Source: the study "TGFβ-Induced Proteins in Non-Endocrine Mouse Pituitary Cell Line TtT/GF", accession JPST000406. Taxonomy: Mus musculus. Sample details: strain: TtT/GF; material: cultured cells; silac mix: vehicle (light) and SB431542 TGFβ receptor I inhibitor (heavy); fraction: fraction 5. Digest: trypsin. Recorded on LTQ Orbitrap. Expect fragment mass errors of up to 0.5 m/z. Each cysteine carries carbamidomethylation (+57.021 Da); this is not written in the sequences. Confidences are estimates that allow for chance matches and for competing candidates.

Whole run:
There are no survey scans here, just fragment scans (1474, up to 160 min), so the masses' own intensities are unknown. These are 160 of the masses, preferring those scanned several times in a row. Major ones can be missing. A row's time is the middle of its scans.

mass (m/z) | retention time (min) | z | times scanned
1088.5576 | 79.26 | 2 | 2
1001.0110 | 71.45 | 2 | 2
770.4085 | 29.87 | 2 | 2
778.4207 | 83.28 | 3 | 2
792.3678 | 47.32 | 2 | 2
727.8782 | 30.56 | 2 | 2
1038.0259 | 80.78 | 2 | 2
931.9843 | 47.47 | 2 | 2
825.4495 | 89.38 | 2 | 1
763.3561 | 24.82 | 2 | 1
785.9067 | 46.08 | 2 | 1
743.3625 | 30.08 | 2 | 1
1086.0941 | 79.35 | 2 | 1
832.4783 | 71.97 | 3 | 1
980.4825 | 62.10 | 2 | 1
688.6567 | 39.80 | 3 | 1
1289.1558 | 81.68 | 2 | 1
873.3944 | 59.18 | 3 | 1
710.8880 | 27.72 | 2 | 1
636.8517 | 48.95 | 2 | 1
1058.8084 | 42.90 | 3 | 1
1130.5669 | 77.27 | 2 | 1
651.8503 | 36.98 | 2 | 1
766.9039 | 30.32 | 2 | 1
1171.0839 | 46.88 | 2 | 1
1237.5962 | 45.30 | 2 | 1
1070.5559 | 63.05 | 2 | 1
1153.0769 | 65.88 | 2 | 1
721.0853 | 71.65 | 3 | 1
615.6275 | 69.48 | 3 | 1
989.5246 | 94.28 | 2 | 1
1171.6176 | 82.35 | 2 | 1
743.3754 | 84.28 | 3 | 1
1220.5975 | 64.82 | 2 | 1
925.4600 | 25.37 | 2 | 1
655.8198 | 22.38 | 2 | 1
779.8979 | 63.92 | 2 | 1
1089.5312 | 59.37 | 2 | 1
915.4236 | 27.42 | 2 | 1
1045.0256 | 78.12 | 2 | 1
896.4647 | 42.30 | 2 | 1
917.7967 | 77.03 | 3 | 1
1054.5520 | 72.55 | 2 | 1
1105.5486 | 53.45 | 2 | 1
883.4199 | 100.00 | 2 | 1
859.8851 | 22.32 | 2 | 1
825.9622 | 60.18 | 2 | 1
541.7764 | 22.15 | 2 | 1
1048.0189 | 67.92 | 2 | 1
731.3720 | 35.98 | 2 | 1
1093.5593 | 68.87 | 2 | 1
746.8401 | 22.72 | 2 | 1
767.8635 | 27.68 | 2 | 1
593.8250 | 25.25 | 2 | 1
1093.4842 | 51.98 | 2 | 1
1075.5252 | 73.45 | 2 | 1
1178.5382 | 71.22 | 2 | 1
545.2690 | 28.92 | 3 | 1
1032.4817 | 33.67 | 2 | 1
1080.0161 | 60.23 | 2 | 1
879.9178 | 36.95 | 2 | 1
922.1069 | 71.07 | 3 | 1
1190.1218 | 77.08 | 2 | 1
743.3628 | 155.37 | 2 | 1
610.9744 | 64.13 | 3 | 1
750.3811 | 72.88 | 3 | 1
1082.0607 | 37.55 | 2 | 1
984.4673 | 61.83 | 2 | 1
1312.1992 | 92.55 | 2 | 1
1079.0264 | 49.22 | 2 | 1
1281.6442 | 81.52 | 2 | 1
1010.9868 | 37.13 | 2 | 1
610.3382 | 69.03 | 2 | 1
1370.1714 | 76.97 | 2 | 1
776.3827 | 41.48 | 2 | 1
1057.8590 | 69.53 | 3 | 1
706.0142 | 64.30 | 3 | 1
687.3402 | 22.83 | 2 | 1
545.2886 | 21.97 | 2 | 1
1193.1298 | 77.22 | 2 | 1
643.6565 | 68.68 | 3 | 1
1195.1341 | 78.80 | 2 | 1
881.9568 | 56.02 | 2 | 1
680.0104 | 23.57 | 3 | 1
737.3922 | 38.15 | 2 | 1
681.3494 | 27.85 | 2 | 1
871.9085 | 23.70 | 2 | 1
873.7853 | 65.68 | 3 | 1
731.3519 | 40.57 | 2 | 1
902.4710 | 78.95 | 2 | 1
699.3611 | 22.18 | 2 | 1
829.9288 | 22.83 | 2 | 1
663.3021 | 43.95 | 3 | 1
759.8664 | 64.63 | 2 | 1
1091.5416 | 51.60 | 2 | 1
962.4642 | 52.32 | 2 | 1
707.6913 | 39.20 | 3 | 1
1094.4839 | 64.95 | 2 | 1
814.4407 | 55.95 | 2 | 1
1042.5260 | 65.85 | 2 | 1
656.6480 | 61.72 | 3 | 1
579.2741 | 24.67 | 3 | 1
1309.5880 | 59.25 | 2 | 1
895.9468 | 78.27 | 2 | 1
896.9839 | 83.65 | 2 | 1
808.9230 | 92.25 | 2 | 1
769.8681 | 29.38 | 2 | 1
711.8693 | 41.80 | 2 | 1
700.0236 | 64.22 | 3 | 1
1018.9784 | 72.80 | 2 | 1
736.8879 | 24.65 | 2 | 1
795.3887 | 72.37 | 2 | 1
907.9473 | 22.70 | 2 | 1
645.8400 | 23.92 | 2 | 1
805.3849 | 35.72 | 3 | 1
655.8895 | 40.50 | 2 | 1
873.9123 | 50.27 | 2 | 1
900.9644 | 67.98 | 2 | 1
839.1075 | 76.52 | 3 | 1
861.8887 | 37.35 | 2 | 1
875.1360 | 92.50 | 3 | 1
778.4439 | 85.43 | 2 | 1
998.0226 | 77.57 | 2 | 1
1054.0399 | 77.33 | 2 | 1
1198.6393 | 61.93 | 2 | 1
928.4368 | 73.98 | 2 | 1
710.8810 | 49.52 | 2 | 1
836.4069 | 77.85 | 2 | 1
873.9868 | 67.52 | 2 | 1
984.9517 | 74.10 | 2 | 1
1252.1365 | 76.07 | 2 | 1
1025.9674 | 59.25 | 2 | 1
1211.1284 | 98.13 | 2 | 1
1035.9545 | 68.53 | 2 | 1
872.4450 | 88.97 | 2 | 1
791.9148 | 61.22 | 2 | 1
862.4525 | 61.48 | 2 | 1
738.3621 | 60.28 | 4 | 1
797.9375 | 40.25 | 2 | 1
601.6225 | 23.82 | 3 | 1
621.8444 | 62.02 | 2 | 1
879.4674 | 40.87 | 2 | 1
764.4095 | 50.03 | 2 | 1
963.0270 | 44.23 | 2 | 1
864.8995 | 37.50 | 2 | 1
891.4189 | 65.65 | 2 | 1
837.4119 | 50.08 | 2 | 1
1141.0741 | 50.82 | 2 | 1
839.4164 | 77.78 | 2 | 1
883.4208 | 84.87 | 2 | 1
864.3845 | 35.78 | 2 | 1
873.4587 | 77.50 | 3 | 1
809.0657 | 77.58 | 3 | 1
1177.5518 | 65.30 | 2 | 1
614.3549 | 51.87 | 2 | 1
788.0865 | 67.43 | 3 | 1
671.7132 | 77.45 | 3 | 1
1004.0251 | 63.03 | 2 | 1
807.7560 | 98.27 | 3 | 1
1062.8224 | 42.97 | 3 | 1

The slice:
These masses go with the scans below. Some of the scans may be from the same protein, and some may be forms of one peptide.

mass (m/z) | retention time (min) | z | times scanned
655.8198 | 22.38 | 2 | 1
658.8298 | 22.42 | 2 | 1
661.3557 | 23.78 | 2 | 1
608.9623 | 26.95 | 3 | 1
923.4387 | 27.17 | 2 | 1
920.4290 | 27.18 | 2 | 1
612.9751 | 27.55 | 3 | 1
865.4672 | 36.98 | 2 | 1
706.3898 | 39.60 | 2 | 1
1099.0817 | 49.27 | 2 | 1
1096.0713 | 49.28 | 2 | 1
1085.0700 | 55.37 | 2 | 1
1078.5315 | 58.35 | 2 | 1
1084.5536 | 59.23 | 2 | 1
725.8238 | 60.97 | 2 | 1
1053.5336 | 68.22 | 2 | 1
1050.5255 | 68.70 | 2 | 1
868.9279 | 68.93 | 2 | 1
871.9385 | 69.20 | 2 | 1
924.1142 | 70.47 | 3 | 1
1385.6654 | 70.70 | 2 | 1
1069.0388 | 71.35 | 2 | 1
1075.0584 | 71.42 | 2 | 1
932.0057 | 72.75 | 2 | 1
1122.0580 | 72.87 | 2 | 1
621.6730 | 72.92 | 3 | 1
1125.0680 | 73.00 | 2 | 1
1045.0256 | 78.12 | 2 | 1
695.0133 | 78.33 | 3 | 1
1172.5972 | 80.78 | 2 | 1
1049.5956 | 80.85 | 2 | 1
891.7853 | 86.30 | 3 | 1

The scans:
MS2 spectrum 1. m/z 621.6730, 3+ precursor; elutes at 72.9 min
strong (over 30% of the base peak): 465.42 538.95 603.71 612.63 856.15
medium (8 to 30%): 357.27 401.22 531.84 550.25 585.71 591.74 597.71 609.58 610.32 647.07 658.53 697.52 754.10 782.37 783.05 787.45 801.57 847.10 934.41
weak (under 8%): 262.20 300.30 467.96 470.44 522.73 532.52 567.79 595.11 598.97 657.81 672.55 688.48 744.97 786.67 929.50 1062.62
Match: VR[Label:13C(6)]PAELEQFESTIGFK[Label:13C(6)] [almost certain]
From: Band 4.1-like protein 2 (Epb41l2, O70318)
Peak labels: 262.20 (b2), 300.30 (y2), 357.27 (y3), 401.22 (b7 2+), 465.42 (b8 2+), 467.96 (y8 2+), 470.44 (y4), 522.73 (y9-H2O 2+), 531.84 (y9 2+), 538.95 (b9 2+), 603.71 (b10 2+), 647.07 (b11 2+), 658.53 (y6), 672.55 (b6), 688.48 (b12-H2O 2+), 697.52 (b12 2+), 754.10 (b13 2+), 782.37 (b14 2+), 787.45 (y7), 801.57 (b7 or y14 2+), 847.10 (b15-H2O 2+), 856.15 (b15 2+), 929.50 (b8), 934.41 (y8), 1062.62 (y9)

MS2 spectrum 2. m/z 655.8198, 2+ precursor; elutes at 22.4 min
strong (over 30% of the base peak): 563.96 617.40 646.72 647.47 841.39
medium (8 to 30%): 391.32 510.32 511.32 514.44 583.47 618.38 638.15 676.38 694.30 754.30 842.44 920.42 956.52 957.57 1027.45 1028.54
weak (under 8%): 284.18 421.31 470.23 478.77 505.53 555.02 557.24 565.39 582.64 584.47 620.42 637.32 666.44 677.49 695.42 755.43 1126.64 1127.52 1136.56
Match: ALVADSHPESER [almost certain]
From: Spectrin beta chain, non-erythrocytic 1 (Sptbn1, Q62261)
Peak labels: 284.18 (b3), 391.32 (y3), 421.31 (y7 2+), 470.23 (b5), 478.77 (y8 2+), 514.44 (y9 2+), 557.24 (b6), 563.96 (y10 2+), 617.40 (y5), 618.38 (y5 isotope), 620.42 (y11 2+), 646.72 (parent-H2O 2+), 666.44 (a7), 676.38 (b7-H2O), 677.49 (b7-H2O isotope), 694.30 (b7), 695.42 (b7 isotope), 754.30 (y6), 755.43 (y6 isotope), 841.39 (y7), 842.44 (y7 isotope), 920.42 (b9), 956.52 (y8), 957.57 (y8 isotope), 1027.45 (y9), 1028.54 (y9 isotope), 1126.64 (y10), 1127.52 (y10 isotope), 1136.56 (b11)

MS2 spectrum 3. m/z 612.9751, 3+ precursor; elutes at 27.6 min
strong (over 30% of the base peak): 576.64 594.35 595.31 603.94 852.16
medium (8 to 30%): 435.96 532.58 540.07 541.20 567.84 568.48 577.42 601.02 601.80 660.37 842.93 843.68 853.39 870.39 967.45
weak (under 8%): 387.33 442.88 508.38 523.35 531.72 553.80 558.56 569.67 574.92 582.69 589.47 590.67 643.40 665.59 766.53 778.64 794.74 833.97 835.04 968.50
Match: K[Label:13C(6)]DEESGGGSNPLQHLEK[Label:13C(6)] [almost certain]
From: Coatomer subunit gamma-1 (Copg1, Q9QZE5)
Peak labels: 387.33 (y6 2+), 435.96 (y7 2+), 508.38 (b4), 568.48 (y16 3+), 589.47 (b12 2+), 595.31 (b5), 643.40 (y5-NH3), 660.37 (y5), 665.59 (y13 2+), 778.64 (b15 2+), 833.97 (b16-H2O 2+), 842.93 (b16 2+ or y16-H2O 2+), 852.16 (y16 2+), 870.39 (y7), 967.45 (b10), 968.50 (b10 isotope)

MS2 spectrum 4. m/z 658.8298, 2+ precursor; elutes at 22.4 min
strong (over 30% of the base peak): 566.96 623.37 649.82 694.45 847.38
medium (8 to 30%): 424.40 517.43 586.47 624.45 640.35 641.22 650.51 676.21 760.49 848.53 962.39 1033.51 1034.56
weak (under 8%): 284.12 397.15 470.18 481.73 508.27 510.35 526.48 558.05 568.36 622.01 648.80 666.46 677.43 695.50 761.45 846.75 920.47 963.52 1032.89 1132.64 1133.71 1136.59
Against scan 2, the neutral mass is about 6.02 Da heavier. Recurring here: scan 2's b3, b5, b7, b9 and b11. Moved by the same mass, divided by the ion's charge: scan 2's y3 to 397.15, y5 to 623.37, y6 to 760.49, y7 to 847.38, y7 2+ to 424.40.
Match: ALVADSHPESER[Label:13C(6)] [almost certain]
From: Spectrin beta chain, non-erythrocytic 1 (Sptbn1, Q62261)
Peak labels: 284.12 (b3), 397.15 (y3), 424.40 (y7 2+), 470.18 (b5), 481.73 (y8 2+), 517.43 (y9 2+), 526.48 (y4), 566.96 (y10 2+), 623.37 (y5), 624.45 (y5 isotope), 649.82 (parent-H2O 2+), 666.46 (a7), 676.21 (b7-H2O), 694.45 (b7), 695.50 (b7 isotope), 760.49 (y6), 761.45 (y6 isotope), 847.38 (y7), 848.53 (y7 isotope), 920.47 (b9), 962.39 (y8), 963.52 (y8 isotope), 1033.51 (y9), 1034.56 (y9 isotope), 1132.64 (y10), 1133.71 (y10 isotope), 1136.59 (b11)

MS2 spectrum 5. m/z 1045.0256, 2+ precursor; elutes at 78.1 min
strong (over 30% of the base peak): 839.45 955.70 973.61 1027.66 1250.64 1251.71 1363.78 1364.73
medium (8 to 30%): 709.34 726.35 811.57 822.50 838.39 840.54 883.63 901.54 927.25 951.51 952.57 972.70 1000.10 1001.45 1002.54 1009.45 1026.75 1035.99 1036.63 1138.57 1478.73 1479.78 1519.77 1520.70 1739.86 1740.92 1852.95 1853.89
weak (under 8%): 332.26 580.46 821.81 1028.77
Match: HVINFDLPSDIEEYVHR[Label:13C(6)] [almost certain]
From: ATP-dependent RNA helicase DDX3X (Ddx3x, Q62167) (or a close relative)
Peak labels: 332.26 (b3-H2O), 580.46 (y4), 709.34 (y5 or b6-NH3), 726.35 (b6), 811.57 (a7), 822.50 (b7-NH3), 838.39 (y6), 839.45 (b7), 840.54 (b7 isotope), 927.25 (y15 2+), 951.51 (y7), 952.57 (y7 isotope), 1035.99 (parent-H2O 2+), 1138.57 (b10), 1250.64 (y10), 1363.78 (y11), 1364.73 (y11 isotope), 1478.73 (y12), 1479.78 (y12 isotope), 1739.86 (y14), 1740.92 (y14 isotope), 1852.95 (y15), 1853.89 (y15 isotope)

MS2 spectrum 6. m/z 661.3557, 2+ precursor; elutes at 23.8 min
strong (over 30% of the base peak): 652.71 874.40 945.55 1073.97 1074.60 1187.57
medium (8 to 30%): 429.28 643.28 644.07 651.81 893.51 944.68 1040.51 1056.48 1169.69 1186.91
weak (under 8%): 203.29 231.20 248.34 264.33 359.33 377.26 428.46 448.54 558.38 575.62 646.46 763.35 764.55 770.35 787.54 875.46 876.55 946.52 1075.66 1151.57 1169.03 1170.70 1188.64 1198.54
Match: K[Label:13C(6)]IEASQTEFEK[Label:13C(6)] [almost certain]
From: Protein transport protein Sec31A (Sec31a, Q3UPL0)
Peak labels: 231.20 (b2-NH3), 248.34 (b2), 264.33 (y2-H2O), 359.33 (b3-H2O), 377.26 (b3), 429.28 (y3), 448.54 (b4), 558.38 (y4), 646.46 (b6-NH3), 652.71 (parent-H2O 2+), 764.55 (b7), 770.35 (y6-NH3), 787.54 (y6), 874.40 (y7), 893.51 (b8), 945.55 (y8), 946.52 (y8 isotope), 1040.51 (b9), 1056.48 (y9-H2O), 1074.60 (y9), 1075.66 (y9 isotope), 1151.57 (b10-H2O), 1169.69 (b10), 1187.57 (y10), 1188.64 (y10 isotope)

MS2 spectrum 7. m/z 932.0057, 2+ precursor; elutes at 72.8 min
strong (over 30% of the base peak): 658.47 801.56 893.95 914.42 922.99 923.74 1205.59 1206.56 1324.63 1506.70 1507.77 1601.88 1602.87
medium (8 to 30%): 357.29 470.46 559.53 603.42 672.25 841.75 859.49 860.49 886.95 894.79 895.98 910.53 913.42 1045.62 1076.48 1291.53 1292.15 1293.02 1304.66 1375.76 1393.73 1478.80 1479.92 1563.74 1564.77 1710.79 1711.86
The same neutral mass as scan 1, in a different charge state and at about the same time. Recurring here: scan 1's b6, b10 2+, y3, y4 and y6.
Match: VR[Label:13C(6)]PAELEQFESTIGFK[Label:13C(6)] [almost certain]
From: Band 4.1-like protein 2 (Epb41l2, O70318)
Peak labels: 357.29 (y3), 470.46 (y4), 559.53 (b5), 603.42 (b10 2+), 658.47 (y6), 672.25 (b6), 801.56 (b7), 922.99 (parent-H2O 2+), 1045.62 (y9-NH3), 1076.48 (b9), 1205.59 (b10), 1206.56 (b10 isotope), 1304.66 (y11), 1375.76 (b12-H2O), 1393.73 (b12), 1478.80 (a13), 1506.70 (b13), 1507.77 (b13 isotope), 1563.74 (b14), 1564.77 (b14 isotope), 1601.88 (y14), 1602.87 (y14 isotope), 1710.79 (b15), 1711.86 (b15 isotope)

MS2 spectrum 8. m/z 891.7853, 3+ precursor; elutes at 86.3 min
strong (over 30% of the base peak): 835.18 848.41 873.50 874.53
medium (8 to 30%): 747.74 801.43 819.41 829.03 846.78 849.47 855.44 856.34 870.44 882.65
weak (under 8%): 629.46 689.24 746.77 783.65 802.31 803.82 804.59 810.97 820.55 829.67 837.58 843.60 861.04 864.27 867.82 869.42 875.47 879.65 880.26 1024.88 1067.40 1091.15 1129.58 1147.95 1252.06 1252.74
Match: VAPEEVSEVIFGHVLTAGCGQNPTR[Label:13C(6)] [less likely]
From: Acetyl-CoA acetyltransferase, cytosolic (Acat2, Q8CAY6), if the peptide is right
Peak labels: 629.46 (b12 2+), 747.74 (b14 2+), 810.97 (y15 2+), 835.18 (y23 3+), 1067.40 (y10), 1091.15 (b21 2+), 1252.06 (y23 2+)

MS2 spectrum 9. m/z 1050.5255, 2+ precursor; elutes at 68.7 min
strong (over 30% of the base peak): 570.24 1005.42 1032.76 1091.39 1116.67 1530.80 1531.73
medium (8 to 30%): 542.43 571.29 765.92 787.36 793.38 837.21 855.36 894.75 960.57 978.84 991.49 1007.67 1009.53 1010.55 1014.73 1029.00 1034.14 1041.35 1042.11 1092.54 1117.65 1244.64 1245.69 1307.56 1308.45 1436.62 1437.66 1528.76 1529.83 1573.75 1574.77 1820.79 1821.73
Match: GAALDVHESEPFSFAQGPLK [highly likely]
From: C-terminal-binding protein 2 (Ctbp2, P56546)
Peak labels: 542.43 (y5), 787.36 (y14 2+), 793.38 (b8), 837.21 (y15 2+), 894.75 (y16 2+), 991.49 (b10-H2O), 1009.53 (b10), 1010.55 (b10 isotope), 1041.35 (parent-H2O 2+), 1091.39 (y10), 1092.54 (y10 isotope), 1307.56 (y12), 1308.45 (y12 isotope), 1436.62 (y13), 1437.66 (y13 isotope), 1573.75 (y14), 1574.77 (y14 isotope)

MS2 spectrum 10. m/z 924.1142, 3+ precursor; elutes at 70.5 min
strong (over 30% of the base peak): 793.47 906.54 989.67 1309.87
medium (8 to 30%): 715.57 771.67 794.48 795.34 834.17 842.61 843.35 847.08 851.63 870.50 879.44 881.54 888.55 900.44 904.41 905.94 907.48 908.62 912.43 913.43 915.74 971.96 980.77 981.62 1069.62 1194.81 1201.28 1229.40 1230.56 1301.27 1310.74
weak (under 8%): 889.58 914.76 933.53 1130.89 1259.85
Match: AYHEQLTVAEITNACFEPANQMVK[Label:13C(6)] [highly likely]
From: Tubulin alpha-1C chain (Tuba1c, P68373)
Peak labels: 771.67 (b14 2+), 793.47 (y7), 794.48 (y7 isotope), 842.61 (b15-H2O 2+), 843.35 (b7), 851.63 (b15 2+), 879.44 (y15 2+), 904.41 (y8-H2O), 914.76 (y16 2+), 989.67 (b17 2+), 1069.62 (y9), 1130.89 (b20 2+), 1194.81 (b21 2+), 1229.40 (y10), 1230.56 (y10 isotope), 1309.87 (b23 2+)

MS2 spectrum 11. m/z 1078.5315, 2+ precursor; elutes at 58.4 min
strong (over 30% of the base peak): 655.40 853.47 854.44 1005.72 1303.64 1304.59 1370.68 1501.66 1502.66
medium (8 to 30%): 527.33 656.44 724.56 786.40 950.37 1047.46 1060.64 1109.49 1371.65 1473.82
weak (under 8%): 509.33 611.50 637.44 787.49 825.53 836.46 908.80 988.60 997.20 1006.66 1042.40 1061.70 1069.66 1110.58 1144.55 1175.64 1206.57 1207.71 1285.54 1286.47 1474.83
Match: GGRPNEIEPPPPEMPPWQK [almost certain]
From: Protein FAM98A (Fam98a, Q3TJZ6) (or a close relative)
Peak labels: 611.50 (b6), 637.44 (y5-H2O), 655.40 (y5), 656.44 (y5 isotope), 724.56 (b7), 786.40 (y6), 787.49 (y6 isotope), 825.53 (a8), 836.46 (b8-NH3), 853.47 (b8), 854.44 (b8 isotope), 950.37 (b9), 1005.72 (b18 2+), 1047.46 (b10), 1069.66 (parent-H2O 2+), 1109.49 (y9), 1110.58 (y9 isotope), 1144.55 (b11), 1206.57 (y10), 1285.54 (y11-H2O), 1286.47 (y11-H2O isotope), 1303.64 (y11), 1304.59 (y11 isotope), 1370.68 (b13), 1371.65 (b13 isotope), 1473.82 (a14), 1501.66 (b14), 1502.66 (b14 isotope)

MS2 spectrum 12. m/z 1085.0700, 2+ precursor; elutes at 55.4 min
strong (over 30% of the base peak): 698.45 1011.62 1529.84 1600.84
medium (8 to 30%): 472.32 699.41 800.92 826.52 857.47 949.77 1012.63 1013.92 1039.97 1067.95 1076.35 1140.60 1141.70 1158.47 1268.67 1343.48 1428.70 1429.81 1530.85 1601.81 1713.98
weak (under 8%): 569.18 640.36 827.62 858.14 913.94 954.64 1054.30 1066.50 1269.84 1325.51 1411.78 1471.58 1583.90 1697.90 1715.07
Match: AAEALLATCQEGQKPEILAR [almost certain]
From: Nesprin-3 (Syne3, Q4FZC9)
Peak labels: 472.32 (y4), 640.36 (b7), 698.45 (y6), 699.41 (y6 isotope), 800.92 (y14 2+), 826.52 (y7), 827.62 (y7 isotope), 857.47 (y15 2+), 913.94 (y16 2+), 949.77 (y17 2+), 954.64 (y8), 1011.62 (y9), 1012.63 (y9 isotope), 1013.92 (y18 2+), 1076.35 (parent-H2O 2+), 1140.60 (y10), 1141.70 (y10 isotope), 1158.47 (b11), 1268.67 (y11), 1269.84 (y11 isotope), 1325.51 (b13-H2O), 1343.48 (b13), 1411.78 (y12-NH3), 1428.70 (y12), 1429.81 (y12 isotope), 1471.58 (b14), 1529.84 (y13), 1530.85 (y13 isotope), 1583.90 (y14-NH3), 1600.84 (y14), 1601.81 (y14 isotope), 1697.90 (b16), 1713.98 (y15), 1715.07 (y15 isotope)

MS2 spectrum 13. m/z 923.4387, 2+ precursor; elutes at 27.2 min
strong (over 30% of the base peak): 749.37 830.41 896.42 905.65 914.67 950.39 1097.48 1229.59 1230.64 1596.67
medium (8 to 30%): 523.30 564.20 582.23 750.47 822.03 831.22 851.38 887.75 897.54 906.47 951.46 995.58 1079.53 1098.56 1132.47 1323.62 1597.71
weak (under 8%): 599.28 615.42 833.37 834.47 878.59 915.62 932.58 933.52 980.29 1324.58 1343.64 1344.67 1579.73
Match: GEGGTTNPHVFPEGSEPK[Label:13C(6)] [almost certain]
From: Ubiquitin thioesterase OTUB1 (Otub1, Q7TQI3)
Peak labels: 523.30 (y5), 599.28 (b7-H2O), 615.42 (y11 2+), 749.37 (y7), 750.47 (y7 isotope), 830.41 (y16 2+), 833.37 (b9-H2O), 834.47 (b9-NH3), 851.38 (b9), 896.42 (y8), 897.54 (y8 isotope), 914.67 (parent-H2O 2+), 932.58 (b10-H2O), 950.39 (b10), 951.46 (b10 isotope), 995.58 (y9), 1079.53 (b11-H2O), 1097.48 (b11), 1098.56 (b11 isotope), 1132.47 (y10), 1229.59 (y11), 1230.64 (y11 isotope), 1323.62 (b13), 1324.58 (b13 isotope), 1343.64 (y12), 1344.67 (y12 isotope), 1579.73 (b16-NH3), 1596.67 (b16), 1597.71 (b16 isotope)

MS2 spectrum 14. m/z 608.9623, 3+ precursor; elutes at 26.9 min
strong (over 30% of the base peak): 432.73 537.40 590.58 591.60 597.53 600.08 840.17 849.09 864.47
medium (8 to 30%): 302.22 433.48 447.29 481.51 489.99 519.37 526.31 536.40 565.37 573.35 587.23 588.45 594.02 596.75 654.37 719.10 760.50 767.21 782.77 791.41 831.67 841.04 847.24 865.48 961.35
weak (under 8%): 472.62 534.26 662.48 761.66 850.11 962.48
Match: KDEESGGGSNPLQHLEK [almost certain]
From: Coatomer subunit gamma-1 (Copg1, Q9QZE5)
Peak labels: 432.73 (y7 2+), 481.51 (b10 2+ or y8-NH3 2+), 489.99 (y8 2+), 526.31 (y4), 590.58 (y11 2+), 654.37 (y5), 662.48 (y13 2+), 719.10 (b14 2+), 791.41 (y15 2+), 840.17 (b16 2+), 847.24 (b9), 849.09 (y16 2+), 864.47 (y7), 865.48 (y7 isotope), 961.35 (b10), 962.48 (b10 isotope)

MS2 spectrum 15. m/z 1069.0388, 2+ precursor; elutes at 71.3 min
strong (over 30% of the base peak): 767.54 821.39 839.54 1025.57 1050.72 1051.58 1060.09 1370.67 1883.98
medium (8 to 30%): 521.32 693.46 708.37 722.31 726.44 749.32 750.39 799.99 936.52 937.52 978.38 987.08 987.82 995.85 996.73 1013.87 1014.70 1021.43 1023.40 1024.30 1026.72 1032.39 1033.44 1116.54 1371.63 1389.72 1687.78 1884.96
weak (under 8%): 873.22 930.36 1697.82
Match: RPWLVDYGESGEQVAGFVK [almost certain]
From: Lysosomal protective protein (Ctsa, P16675)
Peak labels: 521.32 (y5), 749.32 (b6-H2O), 767.54 (b6), 873.22 (b16 2+), 930.36 (b7), 1021.43 (y10), 1060.09 (parent-H2O 2+), 1116.54 (b9), 1370.67 (y13), 1389.72 (b12), 1687.78 (b15), 1697.82 (y16), 1883.98 (y17), 1884.96 (y17 isotope)

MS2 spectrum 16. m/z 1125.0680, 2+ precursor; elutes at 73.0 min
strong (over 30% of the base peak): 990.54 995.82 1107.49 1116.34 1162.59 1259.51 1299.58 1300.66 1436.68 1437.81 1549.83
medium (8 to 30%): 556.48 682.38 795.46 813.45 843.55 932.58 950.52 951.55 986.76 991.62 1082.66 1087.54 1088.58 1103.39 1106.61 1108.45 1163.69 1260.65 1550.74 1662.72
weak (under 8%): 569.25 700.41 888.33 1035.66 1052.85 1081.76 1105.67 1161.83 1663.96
Match: SGDTLLLLHHGDFSAEEVFR[Label:13C(6)] [almost certain]
From: Transmembrane protein 43 (Tmem43, Q9DBS1)
Peak labels: 556.48 (y4), 569.25 (b6-H2O), 682.38 (b7-H2O), 700.41 (b7), 795.46 (b8-H2O), 813.45 (b8), 843.55 (y7), 888.33 (y15 2+), 932.58 (b9-H2O), 950.52 (b9), 951.55 (b9 isotope), 986.76 (y17-H2O 2+), 990.54 (y8), 991.62 (y8 isotope), 995.82 (y17 2+), 1052.85 (y18 2+), 1081.76 (y19 2+), 1087.54 (b10 or y9-H2O), 1105.67 (y9), 1116.34 (parent-H2O 2+), 1162.59 (y10), 1163.69 (y10 isotope), 1259.51 (b12), 1260.65 (b12 isotope), 1299.58 (y11), 1300.66 (y11 isotope), 1436.68 (y12), 1437.81 (y12 isotope), 1549.83 (y13), 1550.74 (y13 isotope), 1662.72 (y14)

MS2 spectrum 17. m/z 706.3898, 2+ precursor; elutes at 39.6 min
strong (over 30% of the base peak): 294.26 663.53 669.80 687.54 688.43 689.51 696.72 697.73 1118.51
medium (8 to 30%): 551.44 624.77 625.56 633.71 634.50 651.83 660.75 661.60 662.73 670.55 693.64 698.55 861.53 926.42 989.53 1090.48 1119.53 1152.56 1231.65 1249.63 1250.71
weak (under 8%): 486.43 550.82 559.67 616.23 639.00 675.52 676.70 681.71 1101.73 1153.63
Match: R[Label:13C(6)]PPEVFEQEIR[Label:13C(6)] [almost certain]
From: (E3-independent) E2 ubiquitin-conjugating enzyme UBE2O (Ube2o, Q6ZPJ3)
Peak labels: 294.26 (y2), 486.43 (b4), 550.82 (b9-H2O 2+), 551.44 (y4), 625.56 (y10 2+), 697.73 (parent-H2O 2+), 861.53 (b7), 926.42 (y7), 989.53 (b8), 1101.73 (b9-NH3), 1118.51 (b9), 1119.53 (b9 isotope), 1152.56 (y9), 1153.63 (y9 isotope), 1231.65 (b10), 1249.63 (y10), 1250.71 (y10 isotope)

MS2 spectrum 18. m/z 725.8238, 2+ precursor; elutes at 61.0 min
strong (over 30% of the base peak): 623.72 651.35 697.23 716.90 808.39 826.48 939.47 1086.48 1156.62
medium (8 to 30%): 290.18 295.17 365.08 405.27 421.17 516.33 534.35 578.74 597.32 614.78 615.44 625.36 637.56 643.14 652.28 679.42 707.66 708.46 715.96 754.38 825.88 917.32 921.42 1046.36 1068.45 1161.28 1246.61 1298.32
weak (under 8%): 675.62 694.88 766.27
Match: GFCFLEYEDHK[Label:13C(6)] [almost certain]
From: Heterogeneous nuclear ribonucleoprotein Q (Syncrip, Q7TMK9)
Peak labels: 290.18 (y2), 365.08 (b3), 405.27 (y3), 516.33 (y4-H2O), 534.35 (y4), 597.32 (a5), 614.78 (y9-H2O 2+), 623.72 (y9 2+), 625.36 (b5), 697.23 (y5), 716.90 (parent-H2O 2+), 754.38 (b6), 826.48 (y6), 917.32 (b7), 921.42 (y7-H2O), 939.47 (y7), 1046.36 (b8), 1068.45 (y8-H2O), 1086.48 (y8), 1161.28 (b9), 1246.61 (y9), 1298.32 (b10)

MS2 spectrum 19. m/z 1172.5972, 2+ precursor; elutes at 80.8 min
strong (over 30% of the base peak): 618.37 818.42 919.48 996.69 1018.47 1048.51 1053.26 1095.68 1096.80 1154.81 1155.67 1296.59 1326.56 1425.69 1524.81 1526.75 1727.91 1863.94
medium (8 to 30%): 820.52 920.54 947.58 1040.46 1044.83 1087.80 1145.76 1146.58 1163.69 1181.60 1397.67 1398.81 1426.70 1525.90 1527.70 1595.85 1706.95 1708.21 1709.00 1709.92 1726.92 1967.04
Match: HQILEQAVEDYAETVHQLSK[Label:13C(6)] [almost certain]
From: Spectrin beta chain, non-erythrocytic 1 (Sptbn1, Q62261)
Peak labels: 618.37 (y5), 818.42 (y7), 820.52 (b7), 919.48 (b8), 920.54 (b8 isotope), 947.58 (y8), 996.69 (b17 2+), 1018.47 (y9), 1040.46 (y18 2+), 1048.51 (b9), 1053.26 (b18 2+), 1096.80 (b19 2+), 1145.76 (b10-H2O), 1146.58 (b10-NH3), 1181.60 (y10), 1296.59 (y11), 1326.56 (b11), 1397.67 (b12), 1398.81 (b12 isotope), 1425.69 (y12), 1426.70 (y12 isotope), 1524.81 (y13), 1525.90 (y13 isotope), 1526.75 (b13), 1527.70 (b13 isotope), 1595.85 (y14), 1706.95 (y15-NH3), 1709.00 (b15-H2O), 1709.92 (b15-H2O isotope), 1726.92 (b15), 1727.91 (b15 isotope), 1863.94 (b16)

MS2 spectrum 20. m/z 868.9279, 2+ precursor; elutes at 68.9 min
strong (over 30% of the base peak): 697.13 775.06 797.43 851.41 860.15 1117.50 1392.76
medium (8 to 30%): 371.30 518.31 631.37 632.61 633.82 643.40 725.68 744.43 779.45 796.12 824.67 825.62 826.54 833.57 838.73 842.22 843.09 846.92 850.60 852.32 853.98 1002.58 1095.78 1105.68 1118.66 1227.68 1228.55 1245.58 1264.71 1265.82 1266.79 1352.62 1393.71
Match: STGVFQDEELLFSHK [almost certain]
From: WASH complex subunit 2 (Washc2, Q6PGL7)
Peak labels: 371.30 (y3), 518.31 (y4), 631.37 (y5), 697.13 (y11 2+), 744.43 (y6), 775.06 (y13 2+), 796.12 (b14 2+), 825.62 (y14 2+), 860.15 (parent-H2O 2+), 1002.58 (y8), 1117.50 (y9), 1118.66 (y9 isotope), 1227.68 (y10-H2O), 1228.55 (y10-H2O isotope), 1245.58 (y10), 1392.76 (y11), 1393.71 (y11 isotope)

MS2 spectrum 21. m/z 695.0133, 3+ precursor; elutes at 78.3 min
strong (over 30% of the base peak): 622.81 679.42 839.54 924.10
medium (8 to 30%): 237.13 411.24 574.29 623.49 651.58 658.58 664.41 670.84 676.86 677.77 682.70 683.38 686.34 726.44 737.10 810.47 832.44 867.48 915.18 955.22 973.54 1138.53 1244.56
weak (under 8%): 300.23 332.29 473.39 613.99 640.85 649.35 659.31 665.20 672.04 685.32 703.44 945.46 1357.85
Relative to scan 5, the neutral mass is about 6.02 Da lighter. Shared peaks include that scan's b6, b7 and b10. Moved by the same mass: that scan's y4 to 574.29, y6 to 832.44, y7 to 945.46, y10 to 1244.56, y11 to 1357.85.
Match: HVINFDLPSDIEEYVHR [almost certain]
From: ATP-dependent RNA helicase DDX3X (Ddx3x, Q62167) (or a close relative)
Peak labels: 237.13 (b2), 332.29 (b3-H2O), 411.24 (y3), 473.39 (y7 2+), 574.29 (y4), 613.99 (y10-H2O 2+), 622.81 (y10 2+), 649.35 (y16 3+), 679.42 (y11 2+), 685.32 (y5-H2O), 686.34 (y5-NH3), 703.44 (y5), 726.44 (b6), 737.10 (y12 2+), 810.47 (y13 2+), 832.44 (y6), 839.54 (b7), 867.48 (y14 2+), 915.18 (y15-H2O 2+), 924.10 (y15 2+), 945.46 (y7), 955.22 (b16 2+), 973.54 (y16 2+), 1138.53 (b10), 1244.56 (y10), 1357.85 (y11)

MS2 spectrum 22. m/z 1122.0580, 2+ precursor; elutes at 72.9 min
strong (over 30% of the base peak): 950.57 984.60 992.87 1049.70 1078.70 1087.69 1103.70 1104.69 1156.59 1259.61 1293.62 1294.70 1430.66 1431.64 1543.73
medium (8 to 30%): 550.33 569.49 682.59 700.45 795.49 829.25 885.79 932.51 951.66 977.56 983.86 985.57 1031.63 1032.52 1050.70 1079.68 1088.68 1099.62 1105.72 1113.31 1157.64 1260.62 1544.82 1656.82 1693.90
Against scan 16, the neutral mass is about 6.02 Da lighter. Recurring here: scan 16's b7, b9 and b12. Moved by the same mass: that scan's y4 to 550.33, y8 to 984.60, y9 to 1099.62, y10 to 1156.59, y11 to 1293.62.
Match: SGDTLLLLHHGDFSAEEVFR [almost certain]
From: Transmembrane protein 43 (Tmem43, Q9DBS1)
Peak labels: 550.33 (y4), 700.45 (b7), 795.49 (b8-H2O), 829.25 (y14 2+), 885.79 (y15 2+), 932.51 (b9-H2O), 950.57 (b9), 951.66 (b9 isotope), 984.60 (y8), 985.57 (y8 isotope), 992.87 (y17 2+), 1078.70 (y19 2+), 1087.69 (b10), 1088.68 (b10 isotope), 1099.62 (y9), 1113.31 (parent-H2O 2+), 1156.59 (y10), 1157.64 (y10 isotope), 1259.61 (b12), 1260.62 (b12 isotope), 1293.62 (y11), 1294.70 (y11 isotope), 1430.66 (y12), 1431.64 (y12 isotope), 1543.73 (y13), 1544.82 (y13 isotope), 1656.82 (y14), 1693.90 (b16)

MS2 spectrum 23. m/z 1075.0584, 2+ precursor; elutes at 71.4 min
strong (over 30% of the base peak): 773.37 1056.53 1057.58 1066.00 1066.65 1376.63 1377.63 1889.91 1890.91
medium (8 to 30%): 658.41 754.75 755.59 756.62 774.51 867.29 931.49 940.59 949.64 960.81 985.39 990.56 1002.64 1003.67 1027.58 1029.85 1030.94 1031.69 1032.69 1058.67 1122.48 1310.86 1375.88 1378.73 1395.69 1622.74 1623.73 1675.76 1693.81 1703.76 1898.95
Match: R[Label:13C(6)]PWLVDYGESGEQVAGFVK[Label:13C(6)] [almost certain]
From: Lysosomal protective protein (Ctsa, P16675)
Peak labels: 658.41 (b5), 773.37 (b6), 774.51 (b6 isotope), 940.59 (y9 or b17-H2O 2+), 949.64 (b17 2+), 1027.58 (y10), 1066.00 (parent-H2O 2+), 1122.48 (b9), 1376.63 (y13), 1377.63 (y13 isotope), 1395.69 (b12), 1622.74 (b14), 1623.73 (b14 isotope), 1675.76 (b15-H2O), 1693.81 (b15), 1703.76 (y16), 1889.91 (y17), 1890.91 (y17 isotope)

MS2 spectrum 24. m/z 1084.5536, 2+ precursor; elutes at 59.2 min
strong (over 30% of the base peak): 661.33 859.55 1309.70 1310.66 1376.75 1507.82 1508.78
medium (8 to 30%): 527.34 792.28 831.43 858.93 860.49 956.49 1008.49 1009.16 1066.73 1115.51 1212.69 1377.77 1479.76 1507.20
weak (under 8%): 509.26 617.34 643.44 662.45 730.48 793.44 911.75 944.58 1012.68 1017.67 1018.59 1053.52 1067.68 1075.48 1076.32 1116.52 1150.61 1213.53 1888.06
Match: GGR[Label:13C(6)]PNEIEPPPPEMPPWQK[Label:13C(6)] [almost certain]
From: Protein FAM98A (Fam98a, Q3TJZ6) (or a close relative)
Peak labels: 527.34 (b10 2+), 617.34 (b6), 643.44 (y5-H2O), 661.33 (y5), 662.45 (y5 isotope), 730.48 (b7), 792.28 (y6), 793.44 (y6 isotope), 831.43 (a8), 859.55 (b8), 860.49 (b8 isotope), 944.58 (b17 2+), 956.49 (b9), 1008.49 (b18 2+), 1018.59 (y8), 1053.52 (b10), 1075.48 (parent-H2O 2+), 1115.51 (y9), 1116.52 (y9 isotope), 1150.61 (b11), 1212.69 (y10), 1213.53 (y10 isotope), 1309.70 (y11), 1310.66 (y11 isotope), 1376.75 (b13), 1377.77 (b13 isotope), 1479.76 (a14), 1507.82 (b14), 1508.78 (b14 isotope), 1888.06 (b17)

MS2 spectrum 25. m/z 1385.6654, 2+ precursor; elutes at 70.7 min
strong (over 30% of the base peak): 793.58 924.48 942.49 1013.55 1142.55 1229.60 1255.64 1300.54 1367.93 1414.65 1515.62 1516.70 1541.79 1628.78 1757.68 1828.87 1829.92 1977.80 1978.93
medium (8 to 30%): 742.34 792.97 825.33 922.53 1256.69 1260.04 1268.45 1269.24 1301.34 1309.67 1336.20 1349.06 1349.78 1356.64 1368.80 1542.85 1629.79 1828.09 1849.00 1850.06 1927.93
The same neutral mass as scan 10, in a different charge state and at about the same time. Recurring here: that scan's b23 2+, y7 and y10.
Match: AYHEQLTVAEITNACFEPANQMVK[Label:13C(6)] [almost certain]
From: Tubulin alpha-1C chain (Tuba1c, P68373)
Peak labels: 742.34 (b6), 793.58 (y7), 825.33 (b7-H2O), 922.53 (y8), 924.48 (b8-H2O), 942.49 (b8), 1013.55 (b9), 1142.55 (b10), 1229.60 (y10), 1255.64 (b11), 1256.69 (b11 isotope), 1300.54 (y11), 1301.34 (y11 isotope), 1309.67 (b23 2+), 1356.64 (b12), 1414.65 (y12), 1515.62 (y13), 1516.70 (y13 isotope), 1541.79 (b14), 1542.85 (b14 isotope), 1628.78 (y14), 1629.79 (y14 isotope), 1757.68 (y15), 1828.87 (y16), 1829.92 (y16 isotope), 1849.00 (b16), 1850.06 (b16 isotope), 1927.93 (y17), 1977.80 (b17), 1978.93 (b17 isotope)

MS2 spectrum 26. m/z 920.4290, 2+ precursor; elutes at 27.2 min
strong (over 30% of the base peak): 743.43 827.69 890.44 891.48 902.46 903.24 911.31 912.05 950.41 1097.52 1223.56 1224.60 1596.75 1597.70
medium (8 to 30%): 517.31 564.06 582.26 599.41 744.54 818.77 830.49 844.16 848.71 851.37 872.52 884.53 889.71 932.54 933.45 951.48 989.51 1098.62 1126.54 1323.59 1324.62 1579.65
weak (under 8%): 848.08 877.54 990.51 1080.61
Compared with scan 13, the neutral mass is about 6.02 Da lighter. The peaks in common include scan 13's b9, b10, b11 and b13. Moved by the same mass: scan 13's y5 to 517.31, y7 to 743.43, y8 to 890.44, y9 to 989.51, y10 to 1126.54.
Match: GEGGTTNPHVFPEGSEPK [almost certain]
From: Ubiquitin thioesterase OTUB1 (Otub1, Q7TQI3)
Peak labels: 517.31 (y5), 564.06 (y10 2+), 743.43 (y7), 744.54 (y7 isotope), 827.69 (y16 2+), 851.37 (b9), 872.52 (y8-H2O), 890.44 (y8), 891.48 (y8 isotope), 911.31 (parent-H2O 2+), 932.54 (b10-H2O), 933.45 (b10-NH3), 950.41 (b10), 951.48 (b10 isotope), 989.51 (y9), 990.51 (y9 isotope), 1080.61 (b11-NH3), 1097.52 (b11), 1098.62 (b11 isotope), 1126.54 (y10), 1223.56 (y11), 1224.60 (y11 isotope), 1323.59 (b13), 1324.62 (b13 isotope), 1579.65 (b16-NH3), 1596.75 (y15), 1597.70 (y15 isotope)

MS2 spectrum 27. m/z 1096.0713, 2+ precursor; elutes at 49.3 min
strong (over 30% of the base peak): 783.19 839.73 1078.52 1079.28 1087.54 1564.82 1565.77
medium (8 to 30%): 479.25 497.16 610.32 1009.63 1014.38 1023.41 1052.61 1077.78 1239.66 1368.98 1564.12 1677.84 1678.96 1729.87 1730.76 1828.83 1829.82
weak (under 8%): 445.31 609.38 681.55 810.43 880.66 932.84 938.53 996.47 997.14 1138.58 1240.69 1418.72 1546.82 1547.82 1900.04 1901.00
Match: QAGASVLPVETEAQEHVVAQK [almost certain]
From: Band 4.1-like protein 2 (Epb41l2, O70318)
Peak labels: 445.31 (y4), 497.16 (b6-NH3), 609.38 (b7-H2O), 610.32 (b7-NH3), 681.55 (y6), 783.19 (y14 2+), 810.43 (y7), 839.73 (y15 2+), 932.84 (y17 2+), 938.53 (y8), 996.47 (y19 2+), 1009.63 (y9), 1087.54 (parent-H2O 2+), 1138.58 (y10), 1239.66 (y11), 1240.69 (y11 isotope), 1368.98 (y12), 1546.82 (y14-H2O), 1564.82 (y14), 1565.77 (y14 isotope), 1677.84 (y15), 1678.96 (y15 isotope), 1729.87 (b17-NH3), 1730.76 (b17-NH3 isotope), 1828.83 (b18-NH3), 1829.82 (b18-NH3 isotope), 1900.04 (b19-NH3), 1901.00 (b19-NH3 isotope)

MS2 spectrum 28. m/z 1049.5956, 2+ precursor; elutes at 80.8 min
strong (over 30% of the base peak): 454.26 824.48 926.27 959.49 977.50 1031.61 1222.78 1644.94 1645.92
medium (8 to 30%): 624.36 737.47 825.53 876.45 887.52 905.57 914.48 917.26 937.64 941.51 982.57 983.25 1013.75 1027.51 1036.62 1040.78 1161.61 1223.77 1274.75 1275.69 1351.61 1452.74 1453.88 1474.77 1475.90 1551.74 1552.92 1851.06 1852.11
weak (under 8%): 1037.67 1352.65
Match: K[Label:13C(6)]LPSDVTEGEVISLGLPFGK[Label:13C(6)] [almost certain]
From: Polypyrimidine tract-binding protein 1 (Ptbp1, P17225)
Peak labels: 454.26 (y4), 624.36 (y6), 737.47 (y7), 824.48 (y8), 825.53 (y8 isotope), 876.45 (b8), 905.57 (a9), 926.27 (y18 2+), 937.64 (y9), 982.57 (y19 2+), 1036.62 (y10), 1037.67 (y10 isotope), 1040.78 (parent-H2O 2+), 1161.61 (b11), 1222.78 (y12), 1223.77 (y12 isotope), 1274.75 (b12), 1275.69 (b12 isotope), 1351.61 (y13), 1352.65 (y13 isotope), 1452.74 (y14), 1453.88 (y14 isotope), 1474.77 (b14), 1475.90 (b14 isotope), 1551.74 (y15), 1552.92 (y15 isotope), 1644.94 (b16), 1645.92 (b16 isotope), 1851.06 (y18), 1852.11 (y18 isotope)

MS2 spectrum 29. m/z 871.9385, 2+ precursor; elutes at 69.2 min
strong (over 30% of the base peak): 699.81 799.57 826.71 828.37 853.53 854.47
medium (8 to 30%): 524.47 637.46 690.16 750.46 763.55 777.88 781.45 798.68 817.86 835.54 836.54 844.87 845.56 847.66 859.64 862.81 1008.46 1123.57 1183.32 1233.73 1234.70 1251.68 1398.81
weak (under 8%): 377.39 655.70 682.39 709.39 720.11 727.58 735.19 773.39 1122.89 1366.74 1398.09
Against scan 20, this peptide measures about 6.02 Da heavier. Moved by the same mass: that scan's y3 to 377.39, y4 to 524.47, y5 to 637.46, y6 to 750.46, y8 to 1008.46.
Match: STGVFQDEELLFSHK[Label:13C(6)] [almost certain]
From: WASH complex subunit 2 (Washc2, Q6PGL7)
Peak labels: 377.39 (y3), 524.47 (y4), 637.46 (y5), 699.81 (y11 2+), 735.19 (b7), 750.46 (y6), 777.88 (y13 2+), 828.37 (y14 2+), 862.81 (parent-H2O 2+), 1008.46 (y8), 1123.57 (y9), 1233.73 (y10-H2O), 1234.70 (y10-NH3), 1251.68 (y10), 1366.74 (b12), 1398.81 (y11)

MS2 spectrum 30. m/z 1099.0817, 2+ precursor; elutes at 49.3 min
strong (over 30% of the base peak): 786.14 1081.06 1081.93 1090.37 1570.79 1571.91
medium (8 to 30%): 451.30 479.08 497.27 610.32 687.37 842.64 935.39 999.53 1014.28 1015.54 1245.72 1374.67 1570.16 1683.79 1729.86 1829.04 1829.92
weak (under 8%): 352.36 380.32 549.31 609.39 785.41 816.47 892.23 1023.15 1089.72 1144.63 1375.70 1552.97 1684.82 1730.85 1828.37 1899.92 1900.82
Relative to scan 27, the neutral mass is about 6.02 Da heavier. Moved by the same mass: scan 27's y4 to 451.30, y6 to 687.37, y7 to 816.47, y9 to 1015.54, y10 to 1144.63.
Match: QAGASVLPVETEAQEHVVAQK[Label:13C(6)] [almost certain]
From: Band 4.1-like protein 2 (Epb41l2, O70318)
Peak labels: 352.36 (y3), 451.30 (y4), 497.27 (b6-NH3), 609.39 (b7-H2O), 610.32 (b7-NH3), 687.37 (y6), 786.14 (y14 2+), 816.47 (y7), 842.64 (y15 2+), 892.23 (y16 2+), 935.39 (b10-NH3 or y17 2+), 999.53 (y19 2+), 1015.54 (y9), 1023.15 (b20 2+), 1090.37 (parent-H2O 2+), 1144.63 (y10), 1245.72 (y11), 1374.67 (y12), 1375.70 (y12 isotope), 1552.97 (y14-H2O), 1570.79 (y14), 1571.91 (y14 isotope), 1683.79 (y15), 1684.82 (y15 isotope), 1729.86 (b17-NH3), 1730.85 (b17-NH3 isotope), 1899.92 (b19-NH3), 1900.82 (b19-NH3 isotope)

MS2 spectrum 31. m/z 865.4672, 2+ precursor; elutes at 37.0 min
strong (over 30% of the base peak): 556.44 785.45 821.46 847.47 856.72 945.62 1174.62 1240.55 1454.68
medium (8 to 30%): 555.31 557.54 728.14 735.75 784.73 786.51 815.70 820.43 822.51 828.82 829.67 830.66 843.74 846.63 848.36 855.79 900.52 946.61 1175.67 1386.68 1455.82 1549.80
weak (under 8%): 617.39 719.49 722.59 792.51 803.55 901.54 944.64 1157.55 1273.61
Match: IR[Label:13C(6)]PTVQEDGGDVIYR[Label:13C(6)] [almost certain]
From: NFU1 iron-sulfur cluster scaffold homolog, mitochondrial (Nfu1, Q9QZ23)
Peak labels: 555.31 (b5-H2O), 556.44 (y4), 557.54 (y4 isotope), 728.14 (y13 2+), 785.45 (y7), 786.51 (y7 isotope), 830.66 (b7), 856.72 (parent-H2O 2+), 900.52 (y8), 901.54 (y8 isotope), 945.62 (b8), 946.61 (b8 isotope), 1174.62 (b11), 1175.67 (b11 isotope), 1273.61 (b12), 1386.68 (b13), 1454.68 (y13), 1455.82 (y13 isotope), 1549.80 (b14)

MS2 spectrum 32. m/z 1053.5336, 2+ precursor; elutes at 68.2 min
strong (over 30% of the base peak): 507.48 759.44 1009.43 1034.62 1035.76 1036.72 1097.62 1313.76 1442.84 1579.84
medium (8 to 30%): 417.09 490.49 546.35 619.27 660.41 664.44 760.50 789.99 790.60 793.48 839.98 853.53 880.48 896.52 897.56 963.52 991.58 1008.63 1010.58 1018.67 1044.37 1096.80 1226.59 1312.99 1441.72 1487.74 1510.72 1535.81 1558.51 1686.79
Relative to scan 9, the neutral mass is about 6.02 Da heavier. Recurring here: that scan's b8 and b10. Moved by the same mass, divided by the ion's charge: that scan's y10 to 1097.62, y12 to 1313.76, y13 to 1442.84, y14 to 1579.84, y14 2+ to 790.60.
Match: GAALDVHESEPFSFAQGPLK[Label:13C(6)] [almost certain]
From: C-terminal-binding protein 2 (Ctbp2, P56546)
Peak labels: 664.44 (b7), 790.60 (y14 2+), 793.48 (b8), 839.98 (y15 2+), 853.53 (y8), 880.48 (b9), 897.56 (y16 2+), 991.58 (b10-H2O), 1009.43 (b10), 1010.58 (b10 isotope), 1044.37 (parent-H2O 2+), 1097.62 (y10), 1226.59 (y11), 1313.76 (y12), 1442.84 (y13), 1487.74 (b14), 1579.84 (y14), 1686.79 (b16)

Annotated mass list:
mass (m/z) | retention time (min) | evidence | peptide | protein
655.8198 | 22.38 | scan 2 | ALVADSHPESER | Sptbn1
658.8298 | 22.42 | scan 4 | ALVADSHPESER[Label:13C(6)] | Sptbn1
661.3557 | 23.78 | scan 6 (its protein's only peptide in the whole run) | K[Label:13C(6)]IEASQTEFEK[Label:13C(6)] | Sec31a (rests on one peptide)
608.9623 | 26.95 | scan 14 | KDEESGGGSNPLQHLEK | Copg1
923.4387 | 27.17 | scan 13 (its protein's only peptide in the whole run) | GEGGTTNPHVFPEGSEPK[Label:13C(6)] | Otub1 (rests on one peptide)
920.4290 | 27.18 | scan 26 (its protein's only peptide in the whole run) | GEGGTTNPHVFPEGSEPK | Otub1 (rests on one peptide)
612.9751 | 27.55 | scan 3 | K[Label:13C(6)]DEESGGGSNPLQHLEK[Label:13C(6)] | Copg1
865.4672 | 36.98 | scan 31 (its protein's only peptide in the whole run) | IR[Label:13C(6)]PTVQEDGGDVIYR[Label:13C(6)] | Nfu1 (rests on one peptide)
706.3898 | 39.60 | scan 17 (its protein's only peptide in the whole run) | R[Label:13C(6)]PPEVFEQEIR[Label:13C(6)] | Ube2o (rests on one peptide)
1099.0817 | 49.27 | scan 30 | QAGASVLPVETEAQEHVVAQK[Label:13C(6)] | Epb41l2
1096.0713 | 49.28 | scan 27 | QAGASVLPVETEAQEHVVAQK | Epb41l2
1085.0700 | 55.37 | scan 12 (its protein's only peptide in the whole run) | AAEALLATCQEGQKPEILAR | Syne3 (rests on one peptide)
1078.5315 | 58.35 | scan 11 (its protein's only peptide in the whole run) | GGRPNEIEPPPPEMPPWQK | Fam98a (or a close relative) (rests on one peptide)
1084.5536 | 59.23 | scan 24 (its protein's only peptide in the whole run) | GGR[Label:13C(6)]PNEIEPPPPEMPPWQK[Label:13C(6)] | Fam98a (or a close relative) (rests on one peptide)
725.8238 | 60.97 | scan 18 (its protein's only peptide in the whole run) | GFCFLEYEDHK[Label:13C(6)] | Syncrip (rests on one peptide)
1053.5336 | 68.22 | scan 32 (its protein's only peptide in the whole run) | GAALDVHESEPFSFAQGPLK[Label:13C(6)] | Ctbp2 (rests on one peptide)
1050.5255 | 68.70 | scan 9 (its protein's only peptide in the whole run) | GAALDVHESEPFSFAQGPLK | Ctbp2 (rests on one peptide)
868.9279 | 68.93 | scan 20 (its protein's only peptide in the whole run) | STGVFQDEELLFSHK | Washc2 (rests on one peptide)
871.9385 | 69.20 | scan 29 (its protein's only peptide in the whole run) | STGVFQDEELLFSHK[Label:13C(6)] | Washc2 (rests on one peptide)
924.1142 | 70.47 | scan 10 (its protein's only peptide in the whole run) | AYHEQLTVAEITNACFEPANQMVK[Label:13C(6)] | Tuba1c (rests on one peptide)
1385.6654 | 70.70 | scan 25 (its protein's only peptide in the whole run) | AYHEQLTVAEITNACFEPANQMVK[Label:13C(6)] | Tuba1c (rests on one peptide)
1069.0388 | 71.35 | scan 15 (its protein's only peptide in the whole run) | RPWLVDYGESGEQVAGFVK | Ctsa (rests on one peptide)
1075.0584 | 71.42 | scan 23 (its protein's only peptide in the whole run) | R[Label:13C(6)]PWLVDYGESGEQVAGFVK[Label:13C(6)] | Ctsa (rests on one peptide)
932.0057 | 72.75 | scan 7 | VR[Label:13C(6)]PAELEQFESTIGFK[Label:13C(6)] | Epb41l2
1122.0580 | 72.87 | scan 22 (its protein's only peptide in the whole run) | SGDTLLLLHHGDFSAEEVFR | Tmem43 (rests on one peptide)
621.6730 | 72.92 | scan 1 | VR[Label:13C(6)]PAELEQFESTIGFK[Label:13C(6)] | Epb41l2
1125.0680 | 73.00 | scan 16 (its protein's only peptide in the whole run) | SGDTLLLLHHGDFSAEEVFR[Label:13C(6)] | Tmem43 (rests on one peptide)
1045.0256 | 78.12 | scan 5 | HVINFDLPSDIEEYVHR[Label:13C(6)] | Ddx3x (or a close relative)
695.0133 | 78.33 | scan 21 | HVINFDLPSDIEEYVHR | Ddx3x (or a close relative)
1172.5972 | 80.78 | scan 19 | HQILEQAVEDYAETVHQLSK[Label:13C(6)] | Sptbn1
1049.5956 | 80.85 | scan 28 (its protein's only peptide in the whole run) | K[Label:13C(6)]LPSDVTEGEVISLGLPFGK[Label:13C(6)] | Ptbp1 (rests on one peptide)
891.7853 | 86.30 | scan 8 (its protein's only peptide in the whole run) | VAPEEVSEVIFGHVLTAGCGQNPTR[Label:13C(6)] (only a guess) | Acat2, if the peptide is right (rests on one peptide)

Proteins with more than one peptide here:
- Scans 1, 7, 27 and 30: 2 peptides of Band 4.1-like protein 2 (Epb41l2, O70318). These scans cover residues 452-467 and 785-805 of its 988 residues.
- Scans 2, 4 and 19: 2 peptides of Spectrin beta chain, non-erythrocytic 1 (Sptbn1, Q62261). These scans cover residues 1634-1653 and 1657-1668 of its 2363 residues.